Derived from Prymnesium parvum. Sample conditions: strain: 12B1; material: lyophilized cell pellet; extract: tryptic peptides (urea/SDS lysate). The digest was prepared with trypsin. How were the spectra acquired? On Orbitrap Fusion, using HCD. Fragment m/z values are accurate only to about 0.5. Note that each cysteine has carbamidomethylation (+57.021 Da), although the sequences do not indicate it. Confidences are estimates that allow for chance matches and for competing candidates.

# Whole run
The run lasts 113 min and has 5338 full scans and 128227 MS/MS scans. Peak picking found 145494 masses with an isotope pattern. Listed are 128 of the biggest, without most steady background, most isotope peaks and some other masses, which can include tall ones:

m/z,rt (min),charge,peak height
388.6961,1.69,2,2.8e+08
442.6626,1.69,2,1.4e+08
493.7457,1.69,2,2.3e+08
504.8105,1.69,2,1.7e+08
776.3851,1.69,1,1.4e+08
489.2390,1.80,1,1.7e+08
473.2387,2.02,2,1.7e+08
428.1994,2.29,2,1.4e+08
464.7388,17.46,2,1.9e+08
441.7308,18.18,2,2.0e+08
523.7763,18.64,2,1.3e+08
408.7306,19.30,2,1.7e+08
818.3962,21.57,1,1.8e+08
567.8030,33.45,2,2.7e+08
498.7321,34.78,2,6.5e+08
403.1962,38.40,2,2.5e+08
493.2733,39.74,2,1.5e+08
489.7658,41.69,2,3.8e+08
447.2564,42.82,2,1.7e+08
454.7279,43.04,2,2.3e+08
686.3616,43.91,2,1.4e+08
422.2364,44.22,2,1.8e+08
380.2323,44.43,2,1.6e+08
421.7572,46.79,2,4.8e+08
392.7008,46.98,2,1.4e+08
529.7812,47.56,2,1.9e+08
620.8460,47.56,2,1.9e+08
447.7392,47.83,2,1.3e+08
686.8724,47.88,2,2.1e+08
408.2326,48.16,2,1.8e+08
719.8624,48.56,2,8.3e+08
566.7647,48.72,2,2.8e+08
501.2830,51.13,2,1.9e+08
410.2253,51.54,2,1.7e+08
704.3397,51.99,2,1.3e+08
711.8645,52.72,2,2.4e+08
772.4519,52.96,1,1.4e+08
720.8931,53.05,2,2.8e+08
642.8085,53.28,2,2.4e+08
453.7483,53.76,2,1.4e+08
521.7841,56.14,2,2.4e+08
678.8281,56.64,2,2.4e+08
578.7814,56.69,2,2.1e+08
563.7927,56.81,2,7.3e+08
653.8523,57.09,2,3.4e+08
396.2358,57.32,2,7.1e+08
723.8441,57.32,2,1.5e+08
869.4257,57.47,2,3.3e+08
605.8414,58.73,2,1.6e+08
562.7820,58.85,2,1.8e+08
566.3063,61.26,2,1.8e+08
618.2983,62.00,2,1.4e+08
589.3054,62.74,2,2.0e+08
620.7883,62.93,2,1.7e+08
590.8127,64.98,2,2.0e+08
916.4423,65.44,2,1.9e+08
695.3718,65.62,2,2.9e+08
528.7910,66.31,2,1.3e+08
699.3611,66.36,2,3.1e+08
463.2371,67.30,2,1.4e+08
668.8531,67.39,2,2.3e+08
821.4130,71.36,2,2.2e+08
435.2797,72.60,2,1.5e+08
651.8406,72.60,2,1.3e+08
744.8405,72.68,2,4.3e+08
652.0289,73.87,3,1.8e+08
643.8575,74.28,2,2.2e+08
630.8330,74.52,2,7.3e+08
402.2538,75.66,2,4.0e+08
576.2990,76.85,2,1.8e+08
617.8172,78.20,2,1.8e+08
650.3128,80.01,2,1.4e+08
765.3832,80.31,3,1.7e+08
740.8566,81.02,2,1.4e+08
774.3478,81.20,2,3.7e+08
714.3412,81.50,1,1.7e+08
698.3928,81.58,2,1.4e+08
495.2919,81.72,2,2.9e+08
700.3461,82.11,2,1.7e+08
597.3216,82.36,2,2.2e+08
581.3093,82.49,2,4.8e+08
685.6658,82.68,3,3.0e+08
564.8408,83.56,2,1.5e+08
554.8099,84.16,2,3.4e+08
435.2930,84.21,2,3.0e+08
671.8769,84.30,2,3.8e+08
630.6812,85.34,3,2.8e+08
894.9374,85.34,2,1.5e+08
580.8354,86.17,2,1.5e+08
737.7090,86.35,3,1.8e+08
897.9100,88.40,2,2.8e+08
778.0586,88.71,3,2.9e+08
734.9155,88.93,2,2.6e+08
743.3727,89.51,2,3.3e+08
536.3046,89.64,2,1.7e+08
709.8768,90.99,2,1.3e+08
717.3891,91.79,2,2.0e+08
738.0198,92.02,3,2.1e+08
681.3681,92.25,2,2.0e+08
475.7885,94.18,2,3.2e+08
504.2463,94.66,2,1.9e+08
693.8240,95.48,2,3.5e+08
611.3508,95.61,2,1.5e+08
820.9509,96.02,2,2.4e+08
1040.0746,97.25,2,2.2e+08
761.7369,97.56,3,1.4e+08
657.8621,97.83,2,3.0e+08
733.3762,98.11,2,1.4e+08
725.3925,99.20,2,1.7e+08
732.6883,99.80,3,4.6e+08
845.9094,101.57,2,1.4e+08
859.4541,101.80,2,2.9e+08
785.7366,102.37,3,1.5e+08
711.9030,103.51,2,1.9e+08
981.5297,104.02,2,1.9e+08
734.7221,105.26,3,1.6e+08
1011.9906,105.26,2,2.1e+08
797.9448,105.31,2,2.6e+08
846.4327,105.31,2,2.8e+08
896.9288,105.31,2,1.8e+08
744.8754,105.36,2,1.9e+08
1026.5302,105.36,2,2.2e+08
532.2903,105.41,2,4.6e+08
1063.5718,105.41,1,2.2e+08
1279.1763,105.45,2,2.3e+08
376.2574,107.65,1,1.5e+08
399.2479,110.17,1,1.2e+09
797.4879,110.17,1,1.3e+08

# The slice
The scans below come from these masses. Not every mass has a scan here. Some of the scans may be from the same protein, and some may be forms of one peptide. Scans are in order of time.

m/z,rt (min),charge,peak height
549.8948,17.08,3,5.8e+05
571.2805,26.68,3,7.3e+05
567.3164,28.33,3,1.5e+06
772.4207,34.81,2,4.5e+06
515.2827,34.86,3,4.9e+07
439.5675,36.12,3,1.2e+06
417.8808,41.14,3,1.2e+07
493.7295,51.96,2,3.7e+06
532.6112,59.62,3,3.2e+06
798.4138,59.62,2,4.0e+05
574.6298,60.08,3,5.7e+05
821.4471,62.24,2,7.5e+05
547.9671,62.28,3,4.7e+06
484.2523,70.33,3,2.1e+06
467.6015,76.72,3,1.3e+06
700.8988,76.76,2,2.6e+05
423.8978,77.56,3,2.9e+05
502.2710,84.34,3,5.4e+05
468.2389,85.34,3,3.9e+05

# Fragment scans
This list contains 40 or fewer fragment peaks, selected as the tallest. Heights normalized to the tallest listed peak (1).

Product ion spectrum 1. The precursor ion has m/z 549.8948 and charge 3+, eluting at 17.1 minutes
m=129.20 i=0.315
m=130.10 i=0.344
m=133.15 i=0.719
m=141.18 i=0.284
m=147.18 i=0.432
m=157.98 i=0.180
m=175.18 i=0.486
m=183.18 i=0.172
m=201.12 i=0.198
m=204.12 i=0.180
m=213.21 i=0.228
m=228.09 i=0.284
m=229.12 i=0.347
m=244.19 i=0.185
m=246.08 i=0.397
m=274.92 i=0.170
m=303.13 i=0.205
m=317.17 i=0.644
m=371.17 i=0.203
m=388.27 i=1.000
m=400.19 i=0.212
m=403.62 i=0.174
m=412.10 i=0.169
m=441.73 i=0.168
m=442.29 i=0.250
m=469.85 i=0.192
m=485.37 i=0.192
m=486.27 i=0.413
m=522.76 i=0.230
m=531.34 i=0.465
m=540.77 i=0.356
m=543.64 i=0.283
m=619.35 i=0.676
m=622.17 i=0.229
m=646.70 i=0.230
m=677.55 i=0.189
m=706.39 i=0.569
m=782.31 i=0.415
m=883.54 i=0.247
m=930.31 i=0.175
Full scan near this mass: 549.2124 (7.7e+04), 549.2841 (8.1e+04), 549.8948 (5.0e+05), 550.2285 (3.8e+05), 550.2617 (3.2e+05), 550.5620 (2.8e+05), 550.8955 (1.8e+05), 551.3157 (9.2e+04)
Ranking:
#1 LNQHECCSACAAAR	firm
Protein: Apple domain-containing protein (AB1Y20_000360, A0AB34K958)
Marked peaks: 175.18 y1 +R, 246.08 y2 +A, 317.17 y3 +A, 388.27 y4 +A, 274.92 y5++ +C, 619.35 y6 +A, 706.39 y7 +S, 646.70 y11++, 228.09 b2 +LN, 782.31 b6, 371.17 y4-NH3

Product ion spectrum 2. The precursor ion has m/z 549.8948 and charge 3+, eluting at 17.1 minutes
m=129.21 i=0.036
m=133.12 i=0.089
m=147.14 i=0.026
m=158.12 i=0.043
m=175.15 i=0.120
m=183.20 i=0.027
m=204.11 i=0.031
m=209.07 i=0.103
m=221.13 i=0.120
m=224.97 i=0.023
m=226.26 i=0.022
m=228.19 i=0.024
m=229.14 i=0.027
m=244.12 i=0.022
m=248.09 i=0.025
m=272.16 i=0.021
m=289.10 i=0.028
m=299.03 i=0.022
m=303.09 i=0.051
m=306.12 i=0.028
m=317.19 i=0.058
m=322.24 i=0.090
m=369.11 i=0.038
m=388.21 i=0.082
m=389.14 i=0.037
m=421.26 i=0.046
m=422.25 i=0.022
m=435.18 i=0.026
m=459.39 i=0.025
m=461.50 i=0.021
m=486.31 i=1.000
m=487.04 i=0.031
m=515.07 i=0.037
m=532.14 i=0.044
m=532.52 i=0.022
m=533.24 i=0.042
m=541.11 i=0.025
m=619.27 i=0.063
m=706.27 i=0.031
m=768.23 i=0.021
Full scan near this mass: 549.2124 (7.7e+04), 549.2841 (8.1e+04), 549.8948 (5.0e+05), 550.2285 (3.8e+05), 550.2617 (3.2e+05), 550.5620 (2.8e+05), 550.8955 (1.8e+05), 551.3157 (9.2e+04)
The same precursor as scan 1 and at about the same time. Shared peaks include scan 1's y1, y3, y4, y6 and y7.
Ranking:
#1 LNQHECCSACAAAR	firm
Protein: Apple domain-containing protein (AB1Y20_000360, A0AB34K958)
Marked peaks: 175.15 y1 +R, 317.19 y3 +AA, 388.21 y4 +A, 619.27 y6 +AC, 706.27 y7 +S, 158.12 y1-NH3, 229.14 y2-NH3

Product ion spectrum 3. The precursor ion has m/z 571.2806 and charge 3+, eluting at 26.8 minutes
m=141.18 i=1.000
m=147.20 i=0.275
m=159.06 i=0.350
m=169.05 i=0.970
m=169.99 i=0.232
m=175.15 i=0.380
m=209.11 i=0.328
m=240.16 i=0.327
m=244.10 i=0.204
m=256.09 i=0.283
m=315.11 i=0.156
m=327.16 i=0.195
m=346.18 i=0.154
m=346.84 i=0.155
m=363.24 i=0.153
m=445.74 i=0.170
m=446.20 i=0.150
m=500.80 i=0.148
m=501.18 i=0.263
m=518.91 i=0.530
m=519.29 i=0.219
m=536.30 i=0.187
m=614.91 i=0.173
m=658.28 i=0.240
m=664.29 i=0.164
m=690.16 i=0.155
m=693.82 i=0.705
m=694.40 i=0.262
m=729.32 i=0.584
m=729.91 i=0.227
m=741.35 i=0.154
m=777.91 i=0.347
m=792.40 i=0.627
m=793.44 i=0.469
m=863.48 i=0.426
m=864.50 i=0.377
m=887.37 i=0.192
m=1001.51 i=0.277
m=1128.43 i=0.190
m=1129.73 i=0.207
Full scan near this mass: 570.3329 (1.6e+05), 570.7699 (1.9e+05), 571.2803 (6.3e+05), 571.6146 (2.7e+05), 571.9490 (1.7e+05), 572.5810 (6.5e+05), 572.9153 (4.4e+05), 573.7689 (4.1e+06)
Ranking:
#1 SAPAASVGAHAGAATETSR	firm
Protein: RNA cytidine acetyltransferase (AB1Y20_019419, A0AB34JV11)
Marked peaks: 175.15 y1 +R, 363.24 y3 +TS, 664.29 y6 +ATE, 792.40 y8 +GA, 863.48 y9 +A, 501.18 y10++ +H, 536.30 y11++ +A, 1128.43 y12 +G, 658.28 y14++ +SV, 693.82 y15++ +A, 729.32 y16++ +A, 518.91 y17+++ +P, 159.06 b2 +SA, 256.09 b3 +P, 327.16 b4 +A, 244.10 y2-H2O, 346.18 y3-NH3, 141.18 b2-H2O, 694.40 b9-H2O

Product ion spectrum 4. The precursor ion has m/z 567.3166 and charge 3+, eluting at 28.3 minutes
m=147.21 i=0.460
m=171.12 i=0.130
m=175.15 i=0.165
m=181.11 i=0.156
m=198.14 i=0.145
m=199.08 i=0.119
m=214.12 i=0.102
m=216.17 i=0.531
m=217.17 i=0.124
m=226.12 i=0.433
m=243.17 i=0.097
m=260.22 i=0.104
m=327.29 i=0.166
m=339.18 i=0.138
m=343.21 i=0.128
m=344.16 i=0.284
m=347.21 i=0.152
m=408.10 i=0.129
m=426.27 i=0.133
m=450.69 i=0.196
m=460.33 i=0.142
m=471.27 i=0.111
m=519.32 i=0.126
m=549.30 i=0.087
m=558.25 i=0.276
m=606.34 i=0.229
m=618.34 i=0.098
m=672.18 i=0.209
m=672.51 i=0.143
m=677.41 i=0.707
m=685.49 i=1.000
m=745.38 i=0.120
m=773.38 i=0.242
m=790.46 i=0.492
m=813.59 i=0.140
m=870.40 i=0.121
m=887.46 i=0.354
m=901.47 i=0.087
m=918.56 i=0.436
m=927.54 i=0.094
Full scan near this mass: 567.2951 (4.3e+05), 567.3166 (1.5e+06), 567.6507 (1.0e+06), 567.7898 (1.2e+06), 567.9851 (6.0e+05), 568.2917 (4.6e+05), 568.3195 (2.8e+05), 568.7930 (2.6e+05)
Ranking:
#1 RLNSSNTNKPQLSIK	firm
Protein: Large ribosomal subunit protein uL15/eL18 domain-containing protein (AB1Y20_005799, A0AB34J2N5)
Marked peaks: 147.21 y1 +K, 260.22 y2 +I, 347.21 y3 +S, 460.33 y4 +L, 685.49 y6 +PQ, 343.21 y6++, 813.59 y7 +K, 927.54 y8 +N, 471.27 b4, 558.25 b5 +S, 672.51 b6 +N, 773.38 b7 +T, 887.46 b8 +N, 677.41 b12++, 243.17 y2-NH3, 606.34 y11-H2O++, 870.40 b8-NH3

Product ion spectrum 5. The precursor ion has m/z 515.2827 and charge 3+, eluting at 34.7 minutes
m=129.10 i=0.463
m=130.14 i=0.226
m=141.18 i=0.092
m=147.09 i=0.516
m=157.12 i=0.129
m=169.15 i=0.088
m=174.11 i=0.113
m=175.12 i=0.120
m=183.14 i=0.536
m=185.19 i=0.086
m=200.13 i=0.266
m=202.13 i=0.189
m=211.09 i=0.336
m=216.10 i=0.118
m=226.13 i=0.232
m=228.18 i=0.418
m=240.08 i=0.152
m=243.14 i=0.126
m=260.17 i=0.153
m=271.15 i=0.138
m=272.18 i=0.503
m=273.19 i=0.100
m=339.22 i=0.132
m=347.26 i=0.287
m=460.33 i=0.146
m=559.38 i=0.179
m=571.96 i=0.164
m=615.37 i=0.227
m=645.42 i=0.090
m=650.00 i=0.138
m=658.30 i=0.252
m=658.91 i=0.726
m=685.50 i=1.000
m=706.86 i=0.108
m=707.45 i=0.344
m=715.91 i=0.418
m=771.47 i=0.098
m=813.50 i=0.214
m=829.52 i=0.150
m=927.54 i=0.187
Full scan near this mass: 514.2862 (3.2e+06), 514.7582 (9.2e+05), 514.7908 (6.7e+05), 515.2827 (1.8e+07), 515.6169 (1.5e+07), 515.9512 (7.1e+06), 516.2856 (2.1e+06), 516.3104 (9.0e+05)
Relative to scan 4, this peptide measures about 156.10 Da lighter. The peaks in common include scan 4's y1, y2, y3, y4, y6, y7 and y8.
Ranking:
#1 LNSSNTNKPQLSIK	firm
Protein: Large ribosomal subunit protein uL15/eL18 domain-containing protein (AB1Y20_005799, A0AB34J2N5)
Marked peaks: 147.09 y1 +K, 260.17 y2 +I, 347.26 y3 +S, 174.11 y3++, 460.33 y4 +L, 685.50 y6 +PQ, 813.50 y7 +K, 272.18 y7+++, 927.54 y8 +N, 571.96 y10++ +NT, 615.37 y11++ +S, 658.91 y12++ +S, 715.91 y13++ +N, 228.18 b2 +LN, 129.10 y1-H2O, 243.14 y2-NH3, 650.00 y12-H2O++, 706.86 y13-H2O++, 211.09 b2-NH3, 200.13 a2

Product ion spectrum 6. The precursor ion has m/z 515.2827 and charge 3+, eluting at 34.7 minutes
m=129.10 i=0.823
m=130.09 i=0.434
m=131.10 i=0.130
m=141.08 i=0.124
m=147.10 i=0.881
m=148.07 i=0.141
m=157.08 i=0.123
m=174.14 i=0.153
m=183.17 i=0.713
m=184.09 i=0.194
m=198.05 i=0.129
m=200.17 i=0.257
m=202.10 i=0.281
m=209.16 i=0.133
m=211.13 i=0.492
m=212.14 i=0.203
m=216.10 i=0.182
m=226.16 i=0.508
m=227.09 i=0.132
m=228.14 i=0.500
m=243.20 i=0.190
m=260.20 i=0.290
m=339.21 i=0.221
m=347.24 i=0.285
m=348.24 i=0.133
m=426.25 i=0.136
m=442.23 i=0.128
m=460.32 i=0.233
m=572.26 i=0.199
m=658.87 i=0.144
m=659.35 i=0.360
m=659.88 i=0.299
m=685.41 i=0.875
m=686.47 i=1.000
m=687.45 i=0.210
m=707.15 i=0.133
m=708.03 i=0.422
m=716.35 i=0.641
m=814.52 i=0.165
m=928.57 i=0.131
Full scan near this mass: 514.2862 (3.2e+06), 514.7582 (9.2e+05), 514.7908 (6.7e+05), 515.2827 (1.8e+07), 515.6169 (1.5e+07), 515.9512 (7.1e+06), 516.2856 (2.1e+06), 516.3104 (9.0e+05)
The same precursor as scan 5 and at about the same time. Shared peaks include that scan's y2, y3, y3++, y4, y6, y10++, y12++ and y13++.
Ranking:
#1 LNSSNTNKPQLSIK	firm
Protein: Large ribosomal subunit protein uL15/eL18 domain-containing protein (AB1Y20_005799, A0AB34J2N5)
Marked peaks: 147.10 y1 +K, 260.20 y2 +I, 347.24 y3 +S, 174.14 y3++, 460.32 y4 +L, 685.41 y6 +PQ, 572.26 y10++, 659.35 y12++ +SS, 716.35 y13++ +N, 228.14 b2 +LN, 129.10 y1-H2O, 243.20 y2-NH3, 442.23 y4-H2O, 211.13 b2-NH3, 200.17 a2

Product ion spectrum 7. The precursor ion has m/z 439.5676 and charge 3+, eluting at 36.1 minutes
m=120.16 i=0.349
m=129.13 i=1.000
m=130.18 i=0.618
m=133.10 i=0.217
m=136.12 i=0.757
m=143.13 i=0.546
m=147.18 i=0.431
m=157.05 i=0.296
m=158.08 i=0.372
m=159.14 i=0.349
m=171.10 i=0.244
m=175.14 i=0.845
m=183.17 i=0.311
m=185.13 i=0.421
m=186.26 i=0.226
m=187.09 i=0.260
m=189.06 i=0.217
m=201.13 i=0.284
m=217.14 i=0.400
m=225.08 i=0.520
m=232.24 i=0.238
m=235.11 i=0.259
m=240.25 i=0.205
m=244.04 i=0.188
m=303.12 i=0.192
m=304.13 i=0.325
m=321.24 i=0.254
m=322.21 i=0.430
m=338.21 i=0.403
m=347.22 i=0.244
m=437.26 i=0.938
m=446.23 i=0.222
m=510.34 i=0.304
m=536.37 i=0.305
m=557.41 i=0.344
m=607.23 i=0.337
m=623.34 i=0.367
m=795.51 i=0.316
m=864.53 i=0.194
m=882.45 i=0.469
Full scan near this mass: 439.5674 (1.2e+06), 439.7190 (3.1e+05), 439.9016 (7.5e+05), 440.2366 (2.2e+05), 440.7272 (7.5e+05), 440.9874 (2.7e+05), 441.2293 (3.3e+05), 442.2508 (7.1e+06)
Ranking:
#1 LPSHSATSVVYR	firm
Protein: HotDog ACOT-type domain-containing protein (AB1Y20_022004, A0AB34JHP6)
Marked peaks: 175.14 y1 +R, 338.21 y2 +Y, 437.26 y3 +V, 536.37 y4 +V, 623.34 y5 +S, 795.51 y7 +AT, 882.45 y8 +S, 510.34 y9++ +H, 157.05 y1-H2O, 321.24 y2-NH3, 183.17 a2, 136.12 Imm-Y

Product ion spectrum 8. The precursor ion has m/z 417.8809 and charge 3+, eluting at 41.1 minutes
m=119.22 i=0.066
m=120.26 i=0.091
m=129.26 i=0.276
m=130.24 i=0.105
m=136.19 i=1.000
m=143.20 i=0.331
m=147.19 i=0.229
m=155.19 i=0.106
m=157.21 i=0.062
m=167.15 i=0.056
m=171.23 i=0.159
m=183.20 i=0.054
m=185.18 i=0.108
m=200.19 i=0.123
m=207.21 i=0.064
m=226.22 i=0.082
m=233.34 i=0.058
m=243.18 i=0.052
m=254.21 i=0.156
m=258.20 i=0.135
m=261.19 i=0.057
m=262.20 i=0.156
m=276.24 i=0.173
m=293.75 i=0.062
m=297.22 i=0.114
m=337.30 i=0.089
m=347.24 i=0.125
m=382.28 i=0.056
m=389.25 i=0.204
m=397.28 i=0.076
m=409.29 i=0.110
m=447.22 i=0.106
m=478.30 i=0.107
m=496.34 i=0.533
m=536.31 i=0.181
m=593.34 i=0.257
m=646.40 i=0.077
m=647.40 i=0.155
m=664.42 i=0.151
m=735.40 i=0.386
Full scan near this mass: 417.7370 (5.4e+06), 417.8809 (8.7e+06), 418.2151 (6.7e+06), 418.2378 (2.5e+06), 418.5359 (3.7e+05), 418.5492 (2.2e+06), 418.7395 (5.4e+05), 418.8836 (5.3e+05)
Ranking:
#1 GGKPGVYPSFDK	firm
Protein: Chlorophyll a-b binding protein, chloroplastic (AB1Y20_000216, A0AB34K7V6)
Marked peaks: 147.19 y1 +K, 262.20 y2 +D, 409.29 y3 +F, 593.34 y5 +PS, 297.22 y5++, 243.18 b3 +GGK, 397.28 b5 +PG, 129.26 y1-H2O, 226.22 b3-NH3, 478.30 y4-H2O or b6-H2O, 496.34 y4 or b6, 120.26 Imm-F, 136.19 Imm-Y

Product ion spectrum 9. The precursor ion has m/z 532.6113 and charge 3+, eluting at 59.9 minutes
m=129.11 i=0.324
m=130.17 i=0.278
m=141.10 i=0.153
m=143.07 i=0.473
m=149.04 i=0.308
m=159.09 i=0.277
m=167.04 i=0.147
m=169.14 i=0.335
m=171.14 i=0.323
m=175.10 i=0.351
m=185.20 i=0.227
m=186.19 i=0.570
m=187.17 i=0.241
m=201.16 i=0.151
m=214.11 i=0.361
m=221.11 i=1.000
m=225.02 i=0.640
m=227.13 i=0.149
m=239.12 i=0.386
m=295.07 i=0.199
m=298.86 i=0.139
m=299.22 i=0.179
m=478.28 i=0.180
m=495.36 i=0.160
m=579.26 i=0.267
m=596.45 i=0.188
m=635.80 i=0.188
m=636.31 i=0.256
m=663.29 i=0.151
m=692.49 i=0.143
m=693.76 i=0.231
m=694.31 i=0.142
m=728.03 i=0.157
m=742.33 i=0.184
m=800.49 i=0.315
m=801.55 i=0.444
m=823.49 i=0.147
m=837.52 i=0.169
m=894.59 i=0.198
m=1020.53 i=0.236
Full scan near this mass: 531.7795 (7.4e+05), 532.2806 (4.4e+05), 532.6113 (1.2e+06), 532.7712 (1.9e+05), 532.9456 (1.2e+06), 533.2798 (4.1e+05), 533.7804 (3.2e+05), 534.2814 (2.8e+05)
Ranking:
#1 AAALLHGPQSADFAAR	good
Protein: Maf-like protein (AB1Y20_017406, A0AB34JM20)
Marked peaks: 175.10 y1 +R, 159.09 y3++ +AA, 579.26 y5 +DF, 635.80 y12++, 143.07 b2 +AA, 214.11 b3 +A, 186.19 a3, 299.22 y3-H2O or a4

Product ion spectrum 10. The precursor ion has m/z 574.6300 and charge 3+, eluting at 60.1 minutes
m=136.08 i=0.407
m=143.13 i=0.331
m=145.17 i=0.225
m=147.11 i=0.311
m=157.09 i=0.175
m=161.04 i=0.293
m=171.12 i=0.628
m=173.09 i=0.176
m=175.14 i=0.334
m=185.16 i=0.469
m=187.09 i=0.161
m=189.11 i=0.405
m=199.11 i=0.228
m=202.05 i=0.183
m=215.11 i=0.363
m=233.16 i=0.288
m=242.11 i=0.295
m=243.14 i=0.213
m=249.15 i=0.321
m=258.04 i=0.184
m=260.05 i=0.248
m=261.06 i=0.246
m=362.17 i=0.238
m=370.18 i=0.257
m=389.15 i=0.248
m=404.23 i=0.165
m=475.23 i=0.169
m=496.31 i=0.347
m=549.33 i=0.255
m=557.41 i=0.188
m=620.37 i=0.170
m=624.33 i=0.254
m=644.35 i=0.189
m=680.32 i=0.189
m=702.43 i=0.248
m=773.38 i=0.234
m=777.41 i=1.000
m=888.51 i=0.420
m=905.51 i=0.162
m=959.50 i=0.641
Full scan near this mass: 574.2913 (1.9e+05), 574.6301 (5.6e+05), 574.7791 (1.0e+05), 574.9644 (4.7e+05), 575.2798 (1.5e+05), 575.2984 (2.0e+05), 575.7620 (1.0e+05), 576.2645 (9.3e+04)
Ranking:
#1 TPYLTPSGKPFEAGTR	firm
Protein: Amine oxidase domain-containing protein (AB1Y20_009483, A0AB34K0F5)
Marked peaks: 175.14 y1 +R, 404.23 y4 +AGT, 680.32 y6 +FE, 777.41 y7 +P, 389.15 y7++, 905.51 y8 +K, 624.33 y12++, 199.11 b2 +TP, 362.17 b3 +Y, 475.23 b4 +L, 157.09 y1-H2O, 171.12 a2, 136.08 Imm-Y

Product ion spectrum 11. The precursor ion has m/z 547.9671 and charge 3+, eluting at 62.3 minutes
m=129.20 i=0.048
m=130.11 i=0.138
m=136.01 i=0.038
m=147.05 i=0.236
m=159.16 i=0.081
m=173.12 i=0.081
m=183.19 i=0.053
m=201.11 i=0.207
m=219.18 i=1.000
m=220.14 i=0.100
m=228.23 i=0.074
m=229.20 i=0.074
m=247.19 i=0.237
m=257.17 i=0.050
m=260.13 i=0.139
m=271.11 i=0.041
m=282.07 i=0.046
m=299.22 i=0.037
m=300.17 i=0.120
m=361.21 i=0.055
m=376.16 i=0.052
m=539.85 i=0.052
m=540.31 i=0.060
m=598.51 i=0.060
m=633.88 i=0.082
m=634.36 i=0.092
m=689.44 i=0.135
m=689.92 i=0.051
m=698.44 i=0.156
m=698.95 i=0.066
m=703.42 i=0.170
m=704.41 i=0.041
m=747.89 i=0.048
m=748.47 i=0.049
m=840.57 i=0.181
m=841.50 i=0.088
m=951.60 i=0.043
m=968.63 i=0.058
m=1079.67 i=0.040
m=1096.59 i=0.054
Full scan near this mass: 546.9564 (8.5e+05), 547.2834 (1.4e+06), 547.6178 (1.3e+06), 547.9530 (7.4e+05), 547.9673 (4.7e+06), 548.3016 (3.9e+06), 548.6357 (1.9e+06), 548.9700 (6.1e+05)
Ranking:
#1 FVEAVQQHGLTATLK	firm
Protein: FAS1 domain-containing protein (AB1Y20_020561, A0AB34JXS5)
Marked peaks: 147.05 y1 +K, 260.13 y2 +L, 361.21 y3 +T, 703.42 y7, 840.57 y8 +H, 968.63 y9 +Q, 1096.59 y10 +Q, 598.51 y11++ +V, 633.88 y12++ +A, 698.44 y13++ +E, 747.89 y14++ +V, 247.19 b2 +FV, 376.16 b3 +E, 130.11 y1-NH3, 951.60 y9-NH3, 1079.67 y10-NH3, 539.85 y10-H2O++, 689.44 y13-H2O++, 229.20 b2-H2O, 219.18 a2, 704.41 y7 isotope, 841.50 y8 isotope

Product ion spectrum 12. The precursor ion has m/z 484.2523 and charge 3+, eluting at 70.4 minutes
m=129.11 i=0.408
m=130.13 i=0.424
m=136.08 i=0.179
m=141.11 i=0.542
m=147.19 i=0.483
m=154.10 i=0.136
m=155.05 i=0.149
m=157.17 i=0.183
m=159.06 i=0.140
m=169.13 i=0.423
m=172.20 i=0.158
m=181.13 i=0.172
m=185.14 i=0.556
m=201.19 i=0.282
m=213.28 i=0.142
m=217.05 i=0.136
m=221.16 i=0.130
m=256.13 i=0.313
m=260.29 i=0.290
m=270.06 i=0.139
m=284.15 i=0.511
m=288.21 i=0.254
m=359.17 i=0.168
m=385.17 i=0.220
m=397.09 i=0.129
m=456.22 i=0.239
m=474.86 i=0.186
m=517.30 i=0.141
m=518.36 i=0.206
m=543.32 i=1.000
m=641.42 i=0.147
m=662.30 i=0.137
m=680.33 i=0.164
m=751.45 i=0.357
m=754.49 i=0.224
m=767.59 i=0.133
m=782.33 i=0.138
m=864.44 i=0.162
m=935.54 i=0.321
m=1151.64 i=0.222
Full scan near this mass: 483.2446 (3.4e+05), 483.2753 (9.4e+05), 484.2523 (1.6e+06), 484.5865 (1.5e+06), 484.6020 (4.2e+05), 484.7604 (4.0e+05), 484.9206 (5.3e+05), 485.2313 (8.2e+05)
Ranking:
#1 MPASEAIAHPWIK	firm
Protein: Non-specific serine/threonine protein kinase (AB1Y20_001967, A0AB34J833)
Marked peaks: 147.19 y1 +K, 260.29 y2 +I, 543.32 y4 +PW, 680.33 y5 +H, 751.45 y6 +A, 864.44 y7 +I, 935.54 y8 +A, 1151.64 y10 +SE, 129.11 y1-H2O, 130.13 y1-NH3, 662.30 y5-H2O, 201.19 a2, 359.17 a4, 159.06 Imm-W

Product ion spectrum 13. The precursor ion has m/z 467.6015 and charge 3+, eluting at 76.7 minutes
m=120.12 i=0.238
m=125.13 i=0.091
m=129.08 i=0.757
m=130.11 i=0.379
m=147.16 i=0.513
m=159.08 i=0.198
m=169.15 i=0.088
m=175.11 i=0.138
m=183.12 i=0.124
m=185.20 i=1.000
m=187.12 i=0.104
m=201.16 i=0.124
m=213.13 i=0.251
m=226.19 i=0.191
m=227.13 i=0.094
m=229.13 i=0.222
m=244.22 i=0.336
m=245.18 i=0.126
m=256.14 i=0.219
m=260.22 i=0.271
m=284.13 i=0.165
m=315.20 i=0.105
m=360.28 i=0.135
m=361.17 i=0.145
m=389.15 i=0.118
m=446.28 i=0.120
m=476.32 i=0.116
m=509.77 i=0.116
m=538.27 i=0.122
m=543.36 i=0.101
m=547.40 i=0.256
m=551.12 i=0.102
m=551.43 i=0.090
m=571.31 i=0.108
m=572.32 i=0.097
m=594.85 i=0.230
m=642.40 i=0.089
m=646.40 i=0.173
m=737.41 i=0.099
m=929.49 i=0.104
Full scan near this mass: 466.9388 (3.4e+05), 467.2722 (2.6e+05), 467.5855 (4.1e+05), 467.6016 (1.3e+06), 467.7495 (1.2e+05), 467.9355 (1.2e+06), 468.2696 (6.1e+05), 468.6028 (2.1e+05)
Ranking:
#1 LVLDADKVASEIK	firm
Protein: PX domain-containing protein (AB1Y20_005822, A0AB34J425)
Marked peaks: 147.16 y1 +K, 260.22 y2 +I, 389.15 y3 +E, 476.32 y4 +S, 547.40 y5 +A, 646.40 y6 +V, 538.27 y10++, 594.85 y11++ +L, 213.13 b2 +LV, 571.31 b11++, 129.08 y1-H2O, 737.41 b7-H2O, 185.20 a2

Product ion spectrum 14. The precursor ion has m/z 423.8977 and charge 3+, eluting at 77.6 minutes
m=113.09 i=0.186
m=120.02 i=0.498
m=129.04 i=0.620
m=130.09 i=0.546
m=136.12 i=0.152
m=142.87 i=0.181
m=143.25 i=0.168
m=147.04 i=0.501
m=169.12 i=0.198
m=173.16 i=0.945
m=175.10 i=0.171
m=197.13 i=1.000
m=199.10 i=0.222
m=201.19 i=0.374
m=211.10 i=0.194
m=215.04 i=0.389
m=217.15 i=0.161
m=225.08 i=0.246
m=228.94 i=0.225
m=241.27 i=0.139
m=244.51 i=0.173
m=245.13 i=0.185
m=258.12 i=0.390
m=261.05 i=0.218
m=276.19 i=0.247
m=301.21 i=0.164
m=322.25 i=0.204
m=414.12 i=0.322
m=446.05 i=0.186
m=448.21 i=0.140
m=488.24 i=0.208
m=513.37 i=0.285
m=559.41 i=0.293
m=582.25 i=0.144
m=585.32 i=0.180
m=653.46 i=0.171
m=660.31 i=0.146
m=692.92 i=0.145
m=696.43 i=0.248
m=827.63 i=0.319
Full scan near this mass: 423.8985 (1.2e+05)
Ranking:
#1 EISLMHALVEK	firm
Protein: HECT-type E3 ubiquitin transferase (AB1Y20_001964, A0AB34J6L7)
Marked peaks: 147.04 y1 +K, 276.19 y2 +E, 488.24 y4 +LV, 559.41 y5 +A, 696.43 y6 +H, 827.63 y7 +M, 414.12 y7++, 448.21 b8++, 129.04 y1-H2O, 225.08 b2-H2O, 215.04 a2

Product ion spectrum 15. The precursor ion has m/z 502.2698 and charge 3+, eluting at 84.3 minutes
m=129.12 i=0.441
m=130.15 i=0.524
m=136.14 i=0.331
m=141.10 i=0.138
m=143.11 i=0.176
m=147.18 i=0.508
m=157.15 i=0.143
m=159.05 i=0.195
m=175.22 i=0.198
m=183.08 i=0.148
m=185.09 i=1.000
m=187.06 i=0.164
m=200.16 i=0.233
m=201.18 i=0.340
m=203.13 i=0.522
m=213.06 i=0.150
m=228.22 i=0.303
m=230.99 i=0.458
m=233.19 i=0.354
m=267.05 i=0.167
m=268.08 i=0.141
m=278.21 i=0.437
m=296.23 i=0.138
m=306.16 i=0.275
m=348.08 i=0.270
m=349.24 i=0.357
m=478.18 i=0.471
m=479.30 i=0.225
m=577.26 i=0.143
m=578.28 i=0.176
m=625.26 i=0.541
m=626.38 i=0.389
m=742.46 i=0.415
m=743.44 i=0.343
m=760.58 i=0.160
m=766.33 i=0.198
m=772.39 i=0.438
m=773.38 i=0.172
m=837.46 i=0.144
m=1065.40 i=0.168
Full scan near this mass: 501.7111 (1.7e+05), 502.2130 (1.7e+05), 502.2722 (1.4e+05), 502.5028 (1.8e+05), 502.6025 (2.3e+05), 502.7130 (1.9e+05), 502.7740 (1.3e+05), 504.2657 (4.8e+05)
Ranking:
#1 LNLVDLAGMESSKK	good
Protein: Kinesin motor domain-containing protein (AB1Y20_011927, A0AB34IPV4)
Marked peaks: 147.18 y1 +K, 578.28 y5, 766.33 y7 +GM, 837.46 y8 +A, 1065.40 y10 +DL, 228.22 b2 +LN, 129.12 y1-H2O, 200.16 a2

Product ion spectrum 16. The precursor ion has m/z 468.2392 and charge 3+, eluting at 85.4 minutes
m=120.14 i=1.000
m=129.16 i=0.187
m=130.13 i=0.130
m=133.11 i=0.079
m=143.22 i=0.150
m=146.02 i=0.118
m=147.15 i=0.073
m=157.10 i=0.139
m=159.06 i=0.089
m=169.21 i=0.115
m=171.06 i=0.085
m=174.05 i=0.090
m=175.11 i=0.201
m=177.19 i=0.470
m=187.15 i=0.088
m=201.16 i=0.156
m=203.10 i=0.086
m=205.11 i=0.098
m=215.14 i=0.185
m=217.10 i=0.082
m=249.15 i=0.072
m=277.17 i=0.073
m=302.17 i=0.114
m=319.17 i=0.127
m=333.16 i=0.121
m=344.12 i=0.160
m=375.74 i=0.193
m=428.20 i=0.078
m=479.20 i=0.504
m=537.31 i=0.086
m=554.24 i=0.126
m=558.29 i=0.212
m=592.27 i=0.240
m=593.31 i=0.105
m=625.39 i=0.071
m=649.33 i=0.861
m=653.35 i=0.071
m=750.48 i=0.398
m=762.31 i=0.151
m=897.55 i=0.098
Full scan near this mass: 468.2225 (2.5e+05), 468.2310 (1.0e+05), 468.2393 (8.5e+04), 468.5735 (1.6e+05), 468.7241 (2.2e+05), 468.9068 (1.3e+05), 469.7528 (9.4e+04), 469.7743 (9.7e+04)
Ranking:
#1 GFSDVFPVEHLR	firm
Protein: HECT-type E3 ubiquitin transferase (AB1Y20_001964, A0AB34J6L7)
Marked peaks: 175.11 y1 +R, 554.24 y4 +EHL, 750.48 y6 +PV, 897.55 y7 +F, 333.16 y8+++ +V, 205.11 b2 +GF, 558.29 b10++, 157.10 y1-H2O, 537.31 y4-NH3, 187.15 b2-H2O, 177.19 a2, 375.74 y6++ or b7++, 120.14 Imm-F

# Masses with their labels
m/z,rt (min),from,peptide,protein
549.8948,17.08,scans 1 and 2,LNQHECCSACAAAR,Apple domain-containing protein (A0AB34K958)
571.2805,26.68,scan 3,SAPAASVGAHAGAATETSR,RNA cytidine acetyltransferase (A0AB34JV11)
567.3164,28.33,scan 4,RLNSSNTNKPQLSIK,Large ribosomal subunit protein uL15/eL18 domain-containing protein (A0AB34J2N5)
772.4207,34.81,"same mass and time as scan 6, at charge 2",LNSSNTNKPQLSIK,Large ribosomal subunit protein uL15/eL18 domain-containing protein (A0AB34J2N5)
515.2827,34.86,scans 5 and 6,LNSSNTNKPQLSIK,Large ribosomal subunit protein uL15/eL18 domain-containing protein (A0AB34J2N5)
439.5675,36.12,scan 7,LPSHSATSVVYR,HotDog ACOT-type domain-containing protein (A0AB34JHP6)
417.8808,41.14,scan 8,GGKPGVYPSFDK,"Chlorophyll a-b binding protein, chloroplastic (A0AB34K7V6)"
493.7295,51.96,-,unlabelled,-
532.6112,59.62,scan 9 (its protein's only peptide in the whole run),AAALLHGPQSADFAAR,Maf-like protein (A0AB34JM20) (rests on one peptide)
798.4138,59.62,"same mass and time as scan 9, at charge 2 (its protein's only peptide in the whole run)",AAALLHGPQSADFAAR,Maf-like protein (A0AB34JM20) (rests on one peptide)
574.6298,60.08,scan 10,TPYLTPSGKPFEAGTR,Amine oxidase domain-containing protein (A0AB34K0F5)
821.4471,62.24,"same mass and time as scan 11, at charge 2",FVEAVQQHGLTATLK,FAS1 domain-containing protein (A0AB34JXS5)
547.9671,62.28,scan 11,FVEAVQQHGLTATLK,FAS1 domain-containing protein (A0AB34JXS5)
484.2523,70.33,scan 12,MPASEAIAHPWIK,Non-specific serine/threonine protein kinase (A0AB34J833)
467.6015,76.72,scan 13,LVLDADKVASEIK,PX domain-containing protein (A0AB34J425)
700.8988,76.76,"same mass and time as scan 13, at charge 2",LVLDADKVASEIK,PX domain-containing protein (A0AB34J425)
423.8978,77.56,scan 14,EISLMHALVEK,HECT-type E3 ubiquitin transferase (A0AB34J6L7)
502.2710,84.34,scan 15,LNLVDLAGMESSKK,Kinesin motor domain-containing protein (A0AB34IPV4)
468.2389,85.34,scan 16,GFSDVFPVEHLR,HECT-type E3 ubiquitin transferase (A0AB34J6L7)

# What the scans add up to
- Scans 4, 5 and 6: 2 peptides of Large ribosomal subunit protein uL15/eL18 domain-containing protein (AB1Y20_005799, A0AB34J2N5). These scans cover residues 53-67 of its 190 residues.
- Scans 14 and 16: 2 peptides of HECT-type E3 ubiquitin transferase (AB1Y20_001964, A0AB34J6L7). These scans cover residues 809-819 and 1641-1652 of its 1788 residues.